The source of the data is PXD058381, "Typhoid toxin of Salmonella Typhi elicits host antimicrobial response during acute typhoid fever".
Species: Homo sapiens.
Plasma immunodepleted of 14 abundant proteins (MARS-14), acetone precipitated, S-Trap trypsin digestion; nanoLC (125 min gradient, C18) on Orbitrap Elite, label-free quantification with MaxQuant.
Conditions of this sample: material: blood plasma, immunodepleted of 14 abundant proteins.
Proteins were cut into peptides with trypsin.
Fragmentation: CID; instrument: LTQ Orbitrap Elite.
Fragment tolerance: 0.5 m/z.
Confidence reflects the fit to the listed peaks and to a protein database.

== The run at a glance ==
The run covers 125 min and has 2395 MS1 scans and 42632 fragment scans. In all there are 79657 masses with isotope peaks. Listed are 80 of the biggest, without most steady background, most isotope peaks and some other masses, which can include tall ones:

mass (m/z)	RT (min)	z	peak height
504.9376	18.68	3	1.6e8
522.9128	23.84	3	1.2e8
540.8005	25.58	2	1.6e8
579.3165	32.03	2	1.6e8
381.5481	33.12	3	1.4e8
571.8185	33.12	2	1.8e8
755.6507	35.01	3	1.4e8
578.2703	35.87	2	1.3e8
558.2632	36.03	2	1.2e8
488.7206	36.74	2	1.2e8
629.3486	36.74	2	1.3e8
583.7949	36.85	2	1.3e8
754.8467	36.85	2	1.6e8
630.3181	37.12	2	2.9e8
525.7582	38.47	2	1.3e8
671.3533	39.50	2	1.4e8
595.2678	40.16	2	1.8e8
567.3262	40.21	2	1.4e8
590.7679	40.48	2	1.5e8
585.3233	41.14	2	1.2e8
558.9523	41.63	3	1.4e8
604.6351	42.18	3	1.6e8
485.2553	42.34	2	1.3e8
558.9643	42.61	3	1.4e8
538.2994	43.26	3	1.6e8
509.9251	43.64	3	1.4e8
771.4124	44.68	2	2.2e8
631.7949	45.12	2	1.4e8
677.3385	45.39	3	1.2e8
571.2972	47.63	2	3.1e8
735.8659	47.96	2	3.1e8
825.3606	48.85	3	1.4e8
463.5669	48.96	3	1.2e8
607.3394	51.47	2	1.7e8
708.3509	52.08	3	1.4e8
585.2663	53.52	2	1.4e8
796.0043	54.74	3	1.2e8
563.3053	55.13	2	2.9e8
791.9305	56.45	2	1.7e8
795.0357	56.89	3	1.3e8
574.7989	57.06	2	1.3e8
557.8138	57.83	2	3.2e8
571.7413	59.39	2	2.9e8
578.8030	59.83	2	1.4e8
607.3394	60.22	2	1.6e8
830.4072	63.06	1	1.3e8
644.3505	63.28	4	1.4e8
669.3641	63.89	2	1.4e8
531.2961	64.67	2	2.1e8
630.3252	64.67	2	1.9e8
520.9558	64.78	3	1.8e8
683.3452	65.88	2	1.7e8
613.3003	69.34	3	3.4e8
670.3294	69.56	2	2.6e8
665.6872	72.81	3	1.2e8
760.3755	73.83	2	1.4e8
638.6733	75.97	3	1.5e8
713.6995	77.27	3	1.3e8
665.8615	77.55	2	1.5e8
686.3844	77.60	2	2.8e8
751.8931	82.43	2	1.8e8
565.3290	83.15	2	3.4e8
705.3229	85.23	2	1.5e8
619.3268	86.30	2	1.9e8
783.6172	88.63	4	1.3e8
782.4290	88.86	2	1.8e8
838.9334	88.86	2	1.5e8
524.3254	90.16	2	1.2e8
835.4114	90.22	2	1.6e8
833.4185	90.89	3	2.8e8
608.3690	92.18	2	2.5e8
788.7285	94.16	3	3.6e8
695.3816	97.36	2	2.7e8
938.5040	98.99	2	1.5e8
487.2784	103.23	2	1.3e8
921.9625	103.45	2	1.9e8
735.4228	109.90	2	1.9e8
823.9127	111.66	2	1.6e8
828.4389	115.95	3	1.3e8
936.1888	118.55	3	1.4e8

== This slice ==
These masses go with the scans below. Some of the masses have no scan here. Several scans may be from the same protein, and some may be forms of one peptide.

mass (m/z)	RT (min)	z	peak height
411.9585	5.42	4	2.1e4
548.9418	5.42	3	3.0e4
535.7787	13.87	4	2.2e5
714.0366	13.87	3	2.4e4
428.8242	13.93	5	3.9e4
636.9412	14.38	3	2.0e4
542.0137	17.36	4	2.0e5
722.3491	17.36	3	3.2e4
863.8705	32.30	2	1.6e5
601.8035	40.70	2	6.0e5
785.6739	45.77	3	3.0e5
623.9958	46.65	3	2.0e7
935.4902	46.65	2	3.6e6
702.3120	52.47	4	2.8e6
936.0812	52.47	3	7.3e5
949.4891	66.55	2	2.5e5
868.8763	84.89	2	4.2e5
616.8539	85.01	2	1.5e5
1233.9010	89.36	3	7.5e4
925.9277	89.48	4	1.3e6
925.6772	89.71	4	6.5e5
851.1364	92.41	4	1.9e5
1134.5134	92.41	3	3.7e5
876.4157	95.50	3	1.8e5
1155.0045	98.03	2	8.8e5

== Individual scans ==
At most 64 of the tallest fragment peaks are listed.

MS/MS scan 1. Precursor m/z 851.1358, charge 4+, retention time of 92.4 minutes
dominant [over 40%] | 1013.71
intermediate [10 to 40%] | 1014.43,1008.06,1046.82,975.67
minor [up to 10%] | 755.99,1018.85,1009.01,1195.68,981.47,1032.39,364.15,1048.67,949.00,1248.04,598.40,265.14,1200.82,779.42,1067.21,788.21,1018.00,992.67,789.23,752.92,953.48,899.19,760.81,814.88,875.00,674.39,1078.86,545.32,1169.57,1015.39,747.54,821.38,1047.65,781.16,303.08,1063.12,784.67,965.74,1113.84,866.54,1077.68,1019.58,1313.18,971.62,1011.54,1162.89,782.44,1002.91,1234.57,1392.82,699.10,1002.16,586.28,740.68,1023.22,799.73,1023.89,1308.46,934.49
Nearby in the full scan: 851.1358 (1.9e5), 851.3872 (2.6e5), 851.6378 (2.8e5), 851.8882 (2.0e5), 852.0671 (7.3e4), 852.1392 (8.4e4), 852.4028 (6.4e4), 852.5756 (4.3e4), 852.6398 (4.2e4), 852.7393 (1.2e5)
Ion assignments: 303.08 [y2 +QR], 545.32 [y4 +EL], 674.39 [y5 +E], 788.21 [y6 +N], 1078.86 [y17(2+)], 1013.71 [y25(3+)], 265.14 [b2 +TY], 364.15 [b3 +V], 1248.04 [y20-18(2+)], 1046.82 [y26(3+) or b18-18(2+)]
Sequence: TYVPPPFSQDLFTFHADM[+15.9949]C[+57.0215]QSQNEELQR
Confidence: 0.90
Alternative assignments: -
Protein: Afamin (AFM, P43652)

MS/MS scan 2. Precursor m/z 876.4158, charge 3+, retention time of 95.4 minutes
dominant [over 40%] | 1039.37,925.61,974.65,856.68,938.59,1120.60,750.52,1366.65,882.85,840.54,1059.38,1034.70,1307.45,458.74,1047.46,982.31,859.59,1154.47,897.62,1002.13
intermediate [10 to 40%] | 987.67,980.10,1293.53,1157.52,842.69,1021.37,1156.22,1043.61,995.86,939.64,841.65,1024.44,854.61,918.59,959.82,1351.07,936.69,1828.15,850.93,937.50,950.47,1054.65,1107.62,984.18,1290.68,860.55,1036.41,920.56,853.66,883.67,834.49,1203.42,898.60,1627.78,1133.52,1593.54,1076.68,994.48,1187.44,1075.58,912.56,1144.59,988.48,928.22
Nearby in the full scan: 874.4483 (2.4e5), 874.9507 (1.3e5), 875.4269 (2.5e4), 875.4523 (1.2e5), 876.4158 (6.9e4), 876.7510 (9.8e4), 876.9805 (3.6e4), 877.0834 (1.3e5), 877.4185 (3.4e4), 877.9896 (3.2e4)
Ion assignments: 750.52 [y6], 897.62 [y7 +F], 1034.70 [y8 +H], 974.65 [y16(2+)], 1039.37 [y17(2+) +E], 1120.60 [y18(2+) +Y], 1156.22 [y19(2+) +A], 1366.65 [b11], 995.86 [b16(2+)], 898.60 [y7 isotope]
Sequence: [+27.9949]-C[+57.0215]QAYESNRESLLNHFLYEVAR
Confidence: 0.35
Alternative assignments: -
Protein: Afamin (AFM, P43652), if the peptide is right

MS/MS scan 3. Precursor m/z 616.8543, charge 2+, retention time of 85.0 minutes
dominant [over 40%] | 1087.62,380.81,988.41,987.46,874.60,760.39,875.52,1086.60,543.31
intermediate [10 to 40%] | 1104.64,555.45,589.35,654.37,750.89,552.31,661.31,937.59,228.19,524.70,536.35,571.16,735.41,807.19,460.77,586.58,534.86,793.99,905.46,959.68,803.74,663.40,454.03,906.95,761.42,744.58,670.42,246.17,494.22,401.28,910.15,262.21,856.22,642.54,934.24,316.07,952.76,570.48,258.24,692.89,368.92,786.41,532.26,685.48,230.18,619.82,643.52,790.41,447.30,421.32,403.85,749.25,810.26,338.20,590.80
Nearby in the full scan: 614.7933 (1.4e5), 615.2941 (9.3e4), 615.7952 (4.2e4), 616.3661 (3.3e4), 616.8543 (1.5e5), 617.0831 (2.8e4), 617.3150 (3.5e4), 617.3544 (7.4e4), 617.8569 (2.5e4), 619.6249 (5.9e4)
Ion assignments: 246.17 [y2 +VK], 685.48 [y6], 552.31 [y9(2+) +DRF], 401.28 [b3 +[+27.9949]-TDR], 661.31 [b5 +FL], 760.39 [b6 +V], 380.81 [b6(2+)], 987.46 [b8 +NL], 1086.60 [b9 +V], 228.19 [y2-18], 761.42 [b6 isotope]
Sequence: [+27.9949]-TDRFLVNLVK
Confidence: 0.60
Alternative assignments: T[+27.9949]DRFLVNLVK (prob. 0.25)
The peaks do not settle the modification site.
Protein: Afamin (AFM, P43652)

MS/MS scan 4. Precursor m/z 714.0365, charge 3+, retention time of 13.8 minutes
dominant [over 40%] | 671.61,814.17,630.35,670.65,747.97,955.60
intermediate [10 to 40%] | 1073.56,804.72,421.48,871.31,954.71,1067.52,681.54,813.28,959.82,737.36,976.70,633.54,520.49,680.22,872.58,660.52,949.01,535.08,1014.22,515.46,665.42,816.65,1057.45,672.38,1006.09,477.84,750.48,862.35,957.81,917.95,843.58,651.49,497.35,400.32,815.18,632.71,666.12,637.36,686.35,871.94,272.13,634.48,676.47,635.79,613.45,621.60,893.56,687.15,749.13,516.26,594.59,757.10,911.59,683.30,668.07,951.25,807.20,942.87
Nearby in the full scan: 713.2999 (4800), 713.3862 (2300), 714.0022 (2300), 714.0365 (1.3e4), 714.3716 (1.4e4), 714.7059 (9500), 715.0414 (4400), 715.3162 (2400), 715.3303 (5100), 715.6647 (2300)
Ion assignments: 400.32 [y3 +RPK], 515.46 [y4 +D], 630.35 [y5 +D], 872.58 [y7 +NK], 1073.56 [y9 +NS], 1014.22 [y17(2+)], 681.54 [b6], 421.48 [b7(2+) +C[+57.0215]], 954.71 [b8 +I], 477.84 [b8(2+)], 1067.52 [b9 +I], 871.31 [b15(2+)], 949.01 [b16(2+) +R], 497.35 [y4-18], 804.72 [b14-18(2+)]
Sequence: IPERGQC[+57.0215]IINSNKDDRPK
Confidence: 0.99
Alternative assignments: -
Protein: Afamin (AFM, P43652)

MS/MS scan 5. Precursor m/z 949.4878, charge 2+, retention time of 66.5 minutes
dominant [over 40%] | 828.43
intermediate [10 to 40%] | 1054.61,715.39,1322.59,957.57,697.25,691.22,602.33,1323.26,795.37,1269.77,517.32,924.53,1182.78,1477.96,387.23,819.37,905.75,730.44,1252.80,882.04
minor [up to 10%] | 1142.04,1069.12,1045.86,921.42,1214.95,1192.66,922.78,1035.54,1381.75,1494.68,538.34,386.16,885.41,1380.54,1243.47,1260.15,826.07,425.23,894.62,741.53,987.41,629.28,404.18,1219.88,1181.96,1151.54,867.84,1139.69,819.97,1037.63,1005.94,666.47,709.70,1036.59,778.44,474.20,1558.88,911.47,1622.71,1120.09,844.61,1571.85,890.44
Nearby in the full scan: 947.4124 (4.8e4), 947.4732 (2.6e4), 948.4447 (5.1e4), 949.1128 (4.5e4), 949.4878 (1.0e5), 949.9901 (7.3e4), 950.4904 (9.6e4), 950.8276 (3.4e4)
Ion assignments: 404.18 [y3 +QEK], 517.32 [y4 +L], 730.44 [y6 +NV], 1054.61 [y9 +LPN], 1182.78 [y10 +K], 1269.77 [y11 +S], 715.39 [y12(2+) +C[+57.0215]], 1558.88 [y13 +E], 828.43 [y14(2+) +P], 629.28 [b5], 957.57 [b8 +SKL], 1381.75 [b12], 1494.68 [b13 +L], 386.16 [y3-18], 387.23 [y3-17], 924.53 [y8-17], 1252.80 [y11-17], 1151.54 [b10-17]
Sequence: [+27.9949]-TLPEC[+57.0215]SKLPNNVLQEK
Confidence: 0.85
Alternative assignments: -
Protein: Afamin (AFM, P43652)

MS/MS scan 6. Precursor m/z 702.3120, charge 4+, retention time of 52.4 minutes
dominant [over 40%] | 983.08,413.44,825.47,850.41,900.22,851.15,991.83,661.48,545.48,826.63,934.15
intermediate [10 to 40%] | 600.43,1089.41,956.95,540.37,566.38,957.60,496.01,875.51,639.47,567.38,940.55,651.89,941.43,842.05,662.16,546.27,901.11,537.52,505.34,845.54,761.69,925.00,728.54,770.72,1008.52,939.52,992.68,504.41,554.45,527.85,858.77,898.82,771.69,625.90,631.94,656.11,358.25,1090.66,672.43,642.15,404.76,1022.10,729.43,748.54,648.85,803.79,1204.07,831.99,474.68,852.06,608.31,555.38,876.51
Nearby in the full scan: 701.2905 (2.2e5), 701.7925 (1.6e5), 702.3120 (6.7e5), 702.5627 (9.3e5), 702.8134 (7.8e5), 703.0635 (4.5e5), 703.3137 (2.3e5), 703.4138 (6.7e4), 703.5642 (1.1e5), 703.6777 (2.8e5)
Ion assignments: 728.54 [y6], 825.47 [y7 +P], 413.44 [y7(2+)], 940.55 [y8 +D], 770.72 [y13(2+)], 850.41 [y14(2+) +C[+57.0215]], 900.22 [y15(2+) +V], 600.43 [y15(3+)], 956.95 [y16(2+) +N], 1008.52 [b9], 554.45 [b10(2+) +V], 898.82 [b15(2+)], 934.15 [b16(2+) +A], 991.83 [b17(2+) +D], 661.48 [b17(3+)], 925.00 [b16-18(2+)], 826.63 [y7 isotope]
Sequence: EGKFTDSENVC[+57.0215]QERDADPDTFFAK
Confidence: 0.90
Alternative assignments: -
Protein: Afamin (AFM, P43652)

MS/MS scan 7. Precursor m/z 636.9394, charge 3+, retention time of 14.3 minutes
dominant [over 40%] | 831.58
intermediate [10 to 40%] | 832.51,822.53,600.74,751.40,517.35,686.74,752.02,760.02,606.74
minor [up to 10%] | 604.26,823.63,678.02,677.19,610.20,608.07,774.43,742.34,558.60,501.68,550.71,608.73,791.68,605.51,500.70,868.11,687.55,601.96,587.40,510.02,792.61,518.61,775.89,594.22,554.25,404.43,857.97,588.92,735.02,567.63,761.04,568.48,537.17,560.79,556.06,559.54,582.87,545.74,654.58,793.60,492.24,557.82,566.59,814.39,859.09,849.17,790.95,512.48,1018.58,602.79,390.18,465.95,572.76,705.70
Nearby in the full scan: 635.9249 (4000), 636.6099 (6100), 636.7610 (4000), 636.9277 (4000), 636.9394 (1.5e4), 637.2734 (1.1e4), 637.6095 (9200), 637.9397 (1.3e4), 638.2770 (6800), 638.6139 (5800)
Ion assignments: 517.35 [y4], 1018.58 [y8], 686.74 [y11(2+) +EQN[-17.0265]], 751.40 [y12(2+) +E], 831.58 [y13(2+) +C[+57.0215]], 537.17 [b4], 822.53 [y13-18(2+)]
Sequence: SC[+57.0215]C[+57.0215]EEQN[-17.0265]KVNC[+57.0215]LQTR
Confidence: 0.30
Alternative assignments: SC[+57.0215]C[+57.0215]EEQNKVN[-17.0265]C[+57.0215]LQTR (prob. 0.25); SC[+57.0215]C[+57.0215]EEQ[-17.0265]NKVNC[+57.0215]LQTR (prob. 0.15)
The peaks do not settle the modification site.
Protein: Afamin (AFM, P43652), if the peptide is right

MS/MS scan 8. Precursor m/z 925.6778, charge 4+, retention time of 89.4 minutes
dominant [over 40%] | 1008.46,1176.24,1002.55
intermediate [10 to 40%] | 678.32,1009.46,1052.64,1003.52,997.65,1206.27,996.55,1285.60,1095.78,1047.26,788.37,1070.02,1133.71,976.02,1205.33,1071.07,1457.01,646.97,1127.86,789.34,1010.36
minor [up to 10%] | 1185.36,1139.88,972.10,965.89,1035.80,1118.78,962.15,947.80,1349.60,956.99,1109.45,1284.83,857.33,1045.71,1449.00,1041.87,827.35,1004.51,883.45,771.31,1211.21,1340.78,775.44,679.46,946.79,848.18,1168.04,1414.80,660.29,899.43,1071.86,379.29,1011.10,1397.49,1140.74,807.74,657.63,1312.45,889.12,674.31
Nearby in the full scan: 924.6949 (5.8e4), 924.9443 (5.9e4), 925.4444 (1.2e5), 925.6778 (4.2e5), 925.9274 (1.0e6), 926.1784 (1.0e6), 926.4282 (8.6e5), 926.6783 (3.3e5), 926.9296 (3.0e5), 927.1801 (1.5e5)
Ion assignments: 674.31 [y5], 788.37 [y6 +N], 946.79 [y15(2+)], 997.65 [y16(2+) +T], 1127.86 [y18(2+) +LF], 1185.36 [y19(2+) +D], 1414.80 [y23(2+)], 976.02 [y24(3+) +P], 1008.46 [y25(3+) +P], 678.32 [b6], 775.44 [b7 +P], 1139.88 [b20(2+)], 1205.33 [b21(2+) +M], 1457.01 [b25(2+)], 1052.64 [b27(3+) +NE], 899.43 [y7-17], 660.29 [b6-18], 1095.78 [y27(3+) or b28(3+)], 1176.24 [b30(3+) or y19-18(2+)], 679.46 [b6 isotope]
Sequence: ADKTYVPPPFSQDLFTFHADMC[+57.0215]QSQNEELQR
Confidence: 0.99
Alternative assignments: -
Protein: Afamin (AFM, P43652)

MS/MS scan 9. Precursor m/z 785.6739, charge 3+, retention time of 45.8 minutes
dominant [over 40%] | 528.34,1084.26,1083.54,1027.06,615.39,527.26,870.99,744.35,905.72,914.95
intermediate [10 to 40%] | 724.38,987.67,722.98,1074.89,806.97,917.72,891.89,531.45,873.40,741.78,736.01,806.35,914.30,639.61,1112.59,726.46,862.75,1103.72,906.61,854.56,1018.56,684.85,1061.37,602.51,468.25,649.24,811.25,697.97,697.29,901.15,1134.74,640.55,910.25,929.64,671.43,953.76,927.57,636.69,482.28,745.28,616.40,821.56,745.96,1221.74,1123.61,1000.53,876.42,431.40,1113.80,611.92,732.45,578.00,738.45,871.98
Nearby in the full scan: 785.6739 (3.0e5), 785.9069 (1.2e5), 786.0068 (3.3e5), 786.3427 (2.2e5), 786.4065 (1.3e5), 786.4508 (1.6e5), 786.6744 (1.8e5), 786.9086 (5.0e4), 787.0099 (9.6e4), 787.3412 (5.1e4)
Ion assignments: 431.40 [y4], 528.34 [y5 +P], 615.39 [y6 +S], 744.35 [y7 +E], 873.40 [y8 +E], 987.67 [y9 +N], 697.29 [y12(2+) +VC[+57.0215]F], 649.24 [b5], 1061.37 [b9], 531.45 [b9(2+)], 684.85 [b11(2+) +C[+57.0215]F], 806.35 [b13(2+) +NE], 870.99 [b14(2+) +E], 914.30 [b15(2+) +S], 1027.06 [b17(2+) +PK], 1083.54 [b18(2+) +I], 722.98 [b18(3+)], 741.78 [b12(2+) or b19(3+)], 616.40 [y6 isotope], 745.28 [y7 isotope]
Sequence: C[+57.0215]C[+57.0215]KAESPEVC[+57.0215]FNEESPKIGN
Confidence: 0.99
Alternative assignments: -
Protein: Afamin (AFM, P43652)

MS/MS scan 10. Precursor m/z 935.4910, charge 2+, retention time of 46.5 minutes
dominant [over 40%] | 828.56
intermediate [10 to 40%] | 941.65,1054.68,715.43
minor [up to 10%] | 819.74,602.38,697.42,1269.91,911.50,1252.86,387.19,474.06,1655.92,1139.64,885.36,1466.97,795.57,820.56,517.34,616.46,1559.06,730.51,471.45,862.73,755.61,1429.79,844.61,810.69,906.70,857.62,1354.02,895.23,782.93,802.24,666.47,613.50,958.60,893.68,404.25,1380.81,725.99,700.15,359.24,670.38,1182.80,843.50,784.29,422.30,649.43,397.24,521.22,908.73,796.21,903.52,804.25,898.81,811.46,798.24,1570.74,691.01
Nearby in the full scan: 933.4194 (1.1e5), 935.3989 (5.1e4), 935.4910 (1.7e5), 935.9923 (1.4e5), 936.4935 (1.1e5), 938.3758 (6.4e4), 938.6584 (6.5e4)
Relative to scan 5, this peptide measures about 27.99 Da lighter. Shared peaks include scan 5's y4, y6, y9, y11, y12(2+), y13 and y14(2+). Moved by the same mass: scan 5's b13 to 1466.97.
Ion assignments: 517.34 [y4], 616.46 [y5 +V], 730.51 [y6 +N], 941.65 [y8 +PN], 471.45 [y8(2+)], 1054.68 [y9 +L], 1269.91 [y11 +SK], 1429.79 [y12 +C[+57.0215]], 715.43 [y12(2+)], 1559.06 [y13 +E], 1655.92 [y14 +P], 828.56 [y14(2+)], 885.36 [y15(2+) +L], 1466.97 [b13], 862.73 [b15(2+) +QE], 387.19 [y3-17], 1252.86 [y11-17], 819.74 [y14-18(2+)], 911.50 [b8-18]
Sequence: TLPEC[+57.0215]SKLPNNVLQEK
Confidence: 0.99
Alternative assignments: -
Protein: Afamin (AFM, P43652)

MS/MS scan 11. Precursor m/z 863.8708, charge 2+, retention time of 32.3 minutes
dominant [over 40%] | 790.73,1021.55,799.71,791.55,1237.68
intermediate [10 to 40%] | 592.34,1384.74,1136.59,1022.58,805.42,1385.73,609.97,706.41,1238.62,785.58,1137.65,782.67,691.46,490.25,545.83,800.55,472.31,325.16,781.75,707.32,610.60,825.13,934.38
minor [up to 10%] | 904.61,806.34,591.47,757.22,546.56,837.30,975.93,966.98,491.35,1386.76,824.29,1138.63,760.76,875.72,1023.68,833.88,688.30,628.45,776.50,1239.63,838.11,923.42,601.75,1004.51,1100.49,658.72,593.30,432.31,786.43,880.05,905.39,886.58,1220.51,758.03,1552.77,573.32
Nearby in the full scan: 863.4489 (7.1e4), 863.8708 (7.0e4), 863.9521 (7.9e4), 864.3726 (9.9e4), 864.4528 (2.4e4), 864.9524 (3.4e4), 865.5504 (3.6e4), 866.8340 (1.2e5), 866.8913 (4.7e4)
Ion assignments: 432.31 [y3 +QER], 592.34 [y4 +C[+57.0215]], 691.46 [y5 +V], 805.42 [y6 +N], 934.38 [y7 +E], 1021.55 [y8 +S], 1136.59 [y9 +D], 1237.68 [y10 +T], 1384.74 [y11 +F], 757.22 [y12(2+) +K], 785.58 [y13(2+) +G], 490.25 [b4], 591.47 [b5 +T], 706.41 [b6 +D], 1004.51 [y8-17], 1220.51 [y10-17], 610.60 [y10-18(2+)], 325.16 [b3-18], 472.31 [b4-18], 573.32 [b5-18], 688.30 [b6-18], 593.30 [y4 isotope], 707.32 [b6 isotope], 806.34 [y6 isotope], 1022.58 [y8 isotope], 1137.65 [y9 isotope], 1238.62 [y10 isotope], 1385.73 [y11 isotope]
Sequence: [+27.9949]-EGKFTDSENVC[+57.0215]QER
Confidence: 0.85
Alternative assignments: -
Protein: Afamin (AFM, P43652)

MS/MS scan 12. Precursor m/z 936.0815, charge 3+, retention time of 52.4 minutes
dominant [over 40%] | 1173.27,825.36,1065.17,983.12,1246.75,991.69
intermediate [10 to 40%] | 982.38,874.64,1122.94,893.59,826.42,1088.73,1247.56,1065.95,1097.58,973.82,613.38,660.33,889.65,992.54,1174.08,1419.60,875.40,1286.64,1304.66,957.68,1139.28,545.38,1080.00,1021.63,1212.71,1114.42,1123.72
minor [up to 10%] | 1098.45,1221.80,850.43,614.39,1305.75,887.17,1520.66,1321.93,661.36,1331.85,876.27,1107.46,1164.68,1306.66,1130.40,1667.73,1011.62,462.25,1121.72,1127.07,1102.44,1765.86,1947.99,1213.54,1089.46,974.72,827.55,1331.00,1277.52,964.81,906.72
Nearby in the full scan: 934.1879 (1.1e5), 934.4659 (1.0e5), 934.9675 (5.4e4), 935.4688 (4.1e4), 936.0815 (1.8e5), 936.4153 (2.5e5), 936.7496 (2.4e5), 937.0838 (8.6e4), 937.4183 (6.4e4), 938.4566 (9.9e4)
Same neutral mass as scan 6, at another charge and at about the same time. The peaks in common include that scan's b17(2+), y7 and y14(2+).
Ion assignments: 613.38 [y5], 825.36 [y7 +PD], 1011.62 [y9 +AD], 850.43 [y14(2+)], 1021.63 [y17(2+) +ENV], 1065.17 [y18(2+) +S], 1122.94 [y19(2+) +D], 1173.27 [y20(2+) +T], 1246.75 [y21(2+) +F], 462.25 [b4], 1107.46 [b10], 991.69 [b17(2+)], 1097.58 [b19(2+) +PD], 1221.80 [b21(2+) +TF], 660.33 [b6-18], 1089.46 [b10-18], 889.65 [b15-18(2+)], 982.38 [b17-18(2+)], 1088.73 [b19-18(2+)], 1212.71 [b21-18(2+)], 545.38 [b5-18 or b10-18(2+)], 1321.93 [b23-18(2+) or b23-17(2+)], 614.39 [y5 isotope], 661.36 [b6-18 isotope], 826.42 [y7 isotope]
Sequence: EGKFTDSENVC[+57.0215]QERDADPDTFFAK
Confidence: 0.90
Alternative assignments: -
Protein: Afamin (AFM, P43652)

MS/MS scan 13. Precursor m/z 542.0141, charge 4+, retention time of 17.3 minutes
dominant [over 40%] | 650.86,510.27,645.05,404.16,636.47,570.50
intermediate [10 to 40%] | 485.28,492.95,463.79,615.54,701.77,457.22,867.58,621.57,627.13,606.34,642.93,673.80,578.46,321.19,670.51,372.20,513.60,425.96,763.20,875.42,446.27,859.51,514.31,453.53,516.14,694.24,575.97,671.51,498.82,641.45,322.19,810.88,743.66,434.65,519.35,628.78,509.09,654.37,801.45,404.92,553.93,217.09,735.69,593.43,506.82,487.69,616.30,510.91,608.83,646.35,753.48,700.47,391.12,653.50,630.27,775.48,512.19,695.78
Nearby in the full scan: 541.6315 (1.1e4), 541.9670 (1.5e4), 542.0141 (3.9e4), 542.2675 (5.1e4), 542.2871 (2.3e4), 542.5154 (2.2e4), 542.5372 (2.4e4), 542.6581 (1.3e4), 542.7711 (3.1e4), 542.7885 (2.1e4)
Ion assignments: 321.19 [y3 +SSK], 636.47 [y6 +DSI], 570.50 [y10(2+)], 627.13 [y11(2+) +I], 867.58 [y15(2+)], 457.22 [b8(2+)], 701.77 [b12(2+)]
Sequence: DTSKVMNHIC[+57.0215]SKQDSISSK
Confidence: 0.99
Alternative assignments: -
Protein: Afamin (AFM, P43652)

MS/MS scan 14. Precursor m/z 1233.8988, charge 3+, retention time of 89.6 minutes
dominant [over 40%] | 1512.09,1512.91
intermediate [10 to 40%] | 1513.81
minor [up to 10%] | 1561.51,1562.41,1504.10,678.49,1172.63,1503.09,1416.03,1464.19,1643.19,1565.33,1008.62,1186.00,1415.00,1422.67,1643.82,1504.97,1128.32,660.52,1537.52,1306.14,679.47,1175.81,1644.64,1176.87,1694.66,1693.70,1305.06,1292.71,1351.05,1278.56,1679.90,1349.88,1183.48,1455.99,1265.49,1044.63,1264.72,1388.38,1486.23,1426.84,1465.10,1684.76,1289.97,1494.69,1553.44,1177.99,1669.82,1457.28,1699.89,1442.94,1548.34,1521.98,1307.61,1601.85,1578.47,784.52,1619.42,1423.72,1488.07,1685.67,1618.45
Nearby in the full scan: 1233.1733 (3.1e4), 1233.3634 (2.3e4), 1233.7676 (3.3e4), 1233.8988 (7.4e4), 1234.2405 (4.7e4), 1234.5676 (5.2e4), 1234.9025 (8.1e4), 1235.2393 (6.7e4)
Ion assignments: 1422.67 [y11], 1537.52 [y12 +D], 1292.71 [y21(2+)], 1415.00 [y23(2+) +PF], 1512.09 [y25(2+) +PP], 1561.51 [y26(2+) +V], 1693.70 [y28(2+) +TY], 678.49 [b6], 660.52 [b6-18], 679.47 [b6 isotope], 1423.72 [y11 isotope]
Sequence: ADKTYVPPPFSQDLFTFHADMC[+57.0215]QSQNEELQR
Confidence: 0.90
Alternative assignments: -
Protein: Afamin (AFM, P43652)

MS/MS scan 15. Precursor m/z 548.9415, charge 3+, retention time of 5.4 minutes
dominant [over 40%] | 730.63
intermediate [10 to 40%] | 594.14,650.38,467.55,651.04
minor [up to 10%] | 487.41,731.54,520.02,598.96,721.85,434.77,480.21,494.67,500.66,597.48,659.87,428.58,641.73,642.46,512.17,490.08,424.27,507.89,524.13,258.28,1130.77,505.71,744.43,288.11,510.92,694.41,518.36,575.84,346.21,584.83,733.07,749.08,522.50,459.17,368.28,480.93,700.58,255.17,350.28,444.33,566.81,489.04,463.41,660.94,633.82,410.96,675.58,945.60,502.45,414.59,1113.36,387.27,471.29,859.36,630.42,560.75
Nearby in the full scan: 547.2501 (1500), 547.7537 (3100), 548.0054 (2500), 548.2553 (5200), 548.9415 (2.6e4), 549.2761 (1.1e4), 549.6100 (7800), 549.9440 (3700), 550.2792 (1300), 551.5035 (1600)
Ion assignments: 258.28 [y4(2+)], 480.21 [y8(2+)], 594.14 [y10(2+) +IN], 650.38 [y11(2+) +I], 730.63 [y12(2+) +C[+57.0215]], 487.41 [y12(3+)]
Sequence: GQC[+57.0215]IINSNKDDRPK
Confidence: 0.90
Alternative assignments: -
Protein: Afamin (AFM, P43652)

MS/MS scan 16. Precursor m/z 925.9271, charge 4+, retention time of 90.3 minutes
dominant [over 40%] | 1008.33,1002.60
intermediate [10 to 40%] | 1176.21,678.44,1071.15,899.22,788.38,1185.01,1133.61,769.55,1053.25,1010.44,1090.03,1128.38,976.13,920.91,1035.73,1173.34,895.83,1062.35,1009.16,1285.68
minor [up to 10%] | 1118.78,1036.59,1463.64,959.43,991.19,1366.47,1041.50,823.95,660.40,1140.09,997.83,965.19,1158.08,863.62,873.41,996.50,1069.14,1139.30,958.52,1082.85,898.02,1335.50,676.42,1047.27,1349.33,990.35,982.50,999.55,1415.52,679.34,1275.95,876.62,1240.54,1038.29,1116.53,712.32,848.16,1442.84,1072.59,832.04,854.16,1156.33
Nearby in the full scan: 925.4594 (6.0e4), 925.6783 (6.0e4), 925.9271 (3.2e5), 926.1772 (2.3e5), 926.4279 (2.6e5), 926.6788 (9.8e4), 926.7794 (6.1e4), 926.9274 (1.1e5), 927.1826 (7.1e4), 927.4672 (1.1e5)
Ion assignments: 788.38 [y6], 769.55 [y12(2+)], 873.41 [y14(2+) +HA], 1071.15 [y17(2+) +FTF], 1185.01 [y19(2+) +DL], 1366.47 [y22(2+) +FSQ], 1463.64 [y24(2+) +PP], 976.13 [y24(3+)], 1008.33 [y25(3+) +P], 1041.50 [y26(3+) +V], 678.44 [b6], 1116.53 [b10], 854.16 [b15(2+)], 1349.33 [b23(2+)], 660.40 [b6-18], 1176.21 [b30(3+) or y19-18(2+)], 679.34 [b6 isotope]
Sequence: ADKTYVPPPFSQDLFTFHADMC[+57.0215]QSQNEELQR as its M+1 isotope
Confidence: 0.80
Alternative assignments: ADKTYVPPPFSQ[+0.9840]DLFTFHADMC[+57.0215]QSQNEELQR (prob. 0.05)
Protein: Afamin (AFM, P43652)

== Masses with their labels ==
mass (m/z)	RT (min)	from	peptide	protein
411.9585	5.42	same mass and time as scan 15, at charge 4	GQC[+57.0215]IINSNKDDRPK	AFM
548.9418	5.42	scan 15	GQC[+57.0215]IINSNKDDRPK	AFM
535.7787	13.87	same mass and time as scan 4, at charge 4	IPERGQC[+57.0215]IINSNKDDRPK	AFM
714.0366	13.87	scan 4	IPERGQC[+57.0215]IINSNKDDRPK	AFM
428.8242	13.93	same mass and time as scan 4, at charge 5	IPERGQC[+57.0215]IINSNKDDRPK	AFM
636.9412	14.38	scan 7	SC[+57.0215]C[+57.0215]EEQN[-17.0265]KVNC[+57.0215]LQTR (only a guess)	AFM, if the peptide is right
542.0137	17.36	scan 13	DTSKVMNHIC[+57.0215]SKQDSISSK	AFM
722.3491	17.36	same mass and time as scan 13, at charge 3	DTSKVMNHIC[+57.0215]SKQDSISSK	AFM
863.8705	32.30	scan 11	[+27.9949]-EGKFTDSENVC[+57.0215]QER	AFM
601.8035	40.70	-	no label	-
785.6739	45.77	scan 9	C[+57.0215]C[+57.0215]KAESPEVC[+57.0215]FNEESPKIGN	AFM
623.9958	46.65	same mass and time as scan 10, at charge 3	TLPEC[+57.0215]SKLPNNVLQEK	AFM
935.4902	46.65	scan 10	TLPEC[+57.0215]SKLPNNVLQEK	AFM
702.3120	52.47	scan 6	EGKFTDSENVC[+57.0215]QERDADPDTFFAK	AFM
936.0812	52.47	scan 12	EGKFTDSENVC[+57.0215]QERDADPDTFFAK	AFM
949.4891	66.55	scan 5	[+27.9949]-TLPEC[+57.0215]SKLPNNVLQEK	AFM
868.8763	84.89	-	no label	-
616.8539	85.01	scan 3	[+27.9949]-TDRFLVNLVK (site uncertain)	AFM
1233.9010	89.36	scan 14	ADKTYVPPPFSQDLFTFHADMC[+57.0215]QSQNEELQR	AFM
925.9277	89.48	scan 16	ADKTYVPPPFSQDLFTFHADMC[+57.0215]QSQNEELQR as its M+1 isotope (modification uncertain)	AFM
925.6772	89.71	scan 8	ADKTYVPPPFSQDLFTFHADMC[+57.0215]QSQNEELQR	AFM
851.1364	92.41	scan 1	TYVPPPFSQDLFTFHADM[+15.9949]C[+57.0215]QSQNEELQR	AFM
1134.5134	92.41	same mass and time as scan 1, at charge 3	TYVPPPFSQDLFTFHADM[+15.9949]C[+57.0215]QSQNEELQR	AFM
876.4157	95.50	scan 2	[+27.9949]-C[+57.0215]QAYESNRESLLNHFLYEVAR (only a guess)	AFM, if the peptide is right
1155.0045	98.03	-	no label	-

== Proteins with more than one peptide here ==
- Scans 1, 3, 4, 5, 6, 8, 9, 10, 11, 12, 13, 14, 15 and 16: 10 peptides of Afamin (AFM, P43652). These scans cover residues 82-97, 280-298, 307-324, 330-353, 515-545, 547-556 and 580-599 of its 599 residues. Scans 2 and 7 may belong here too.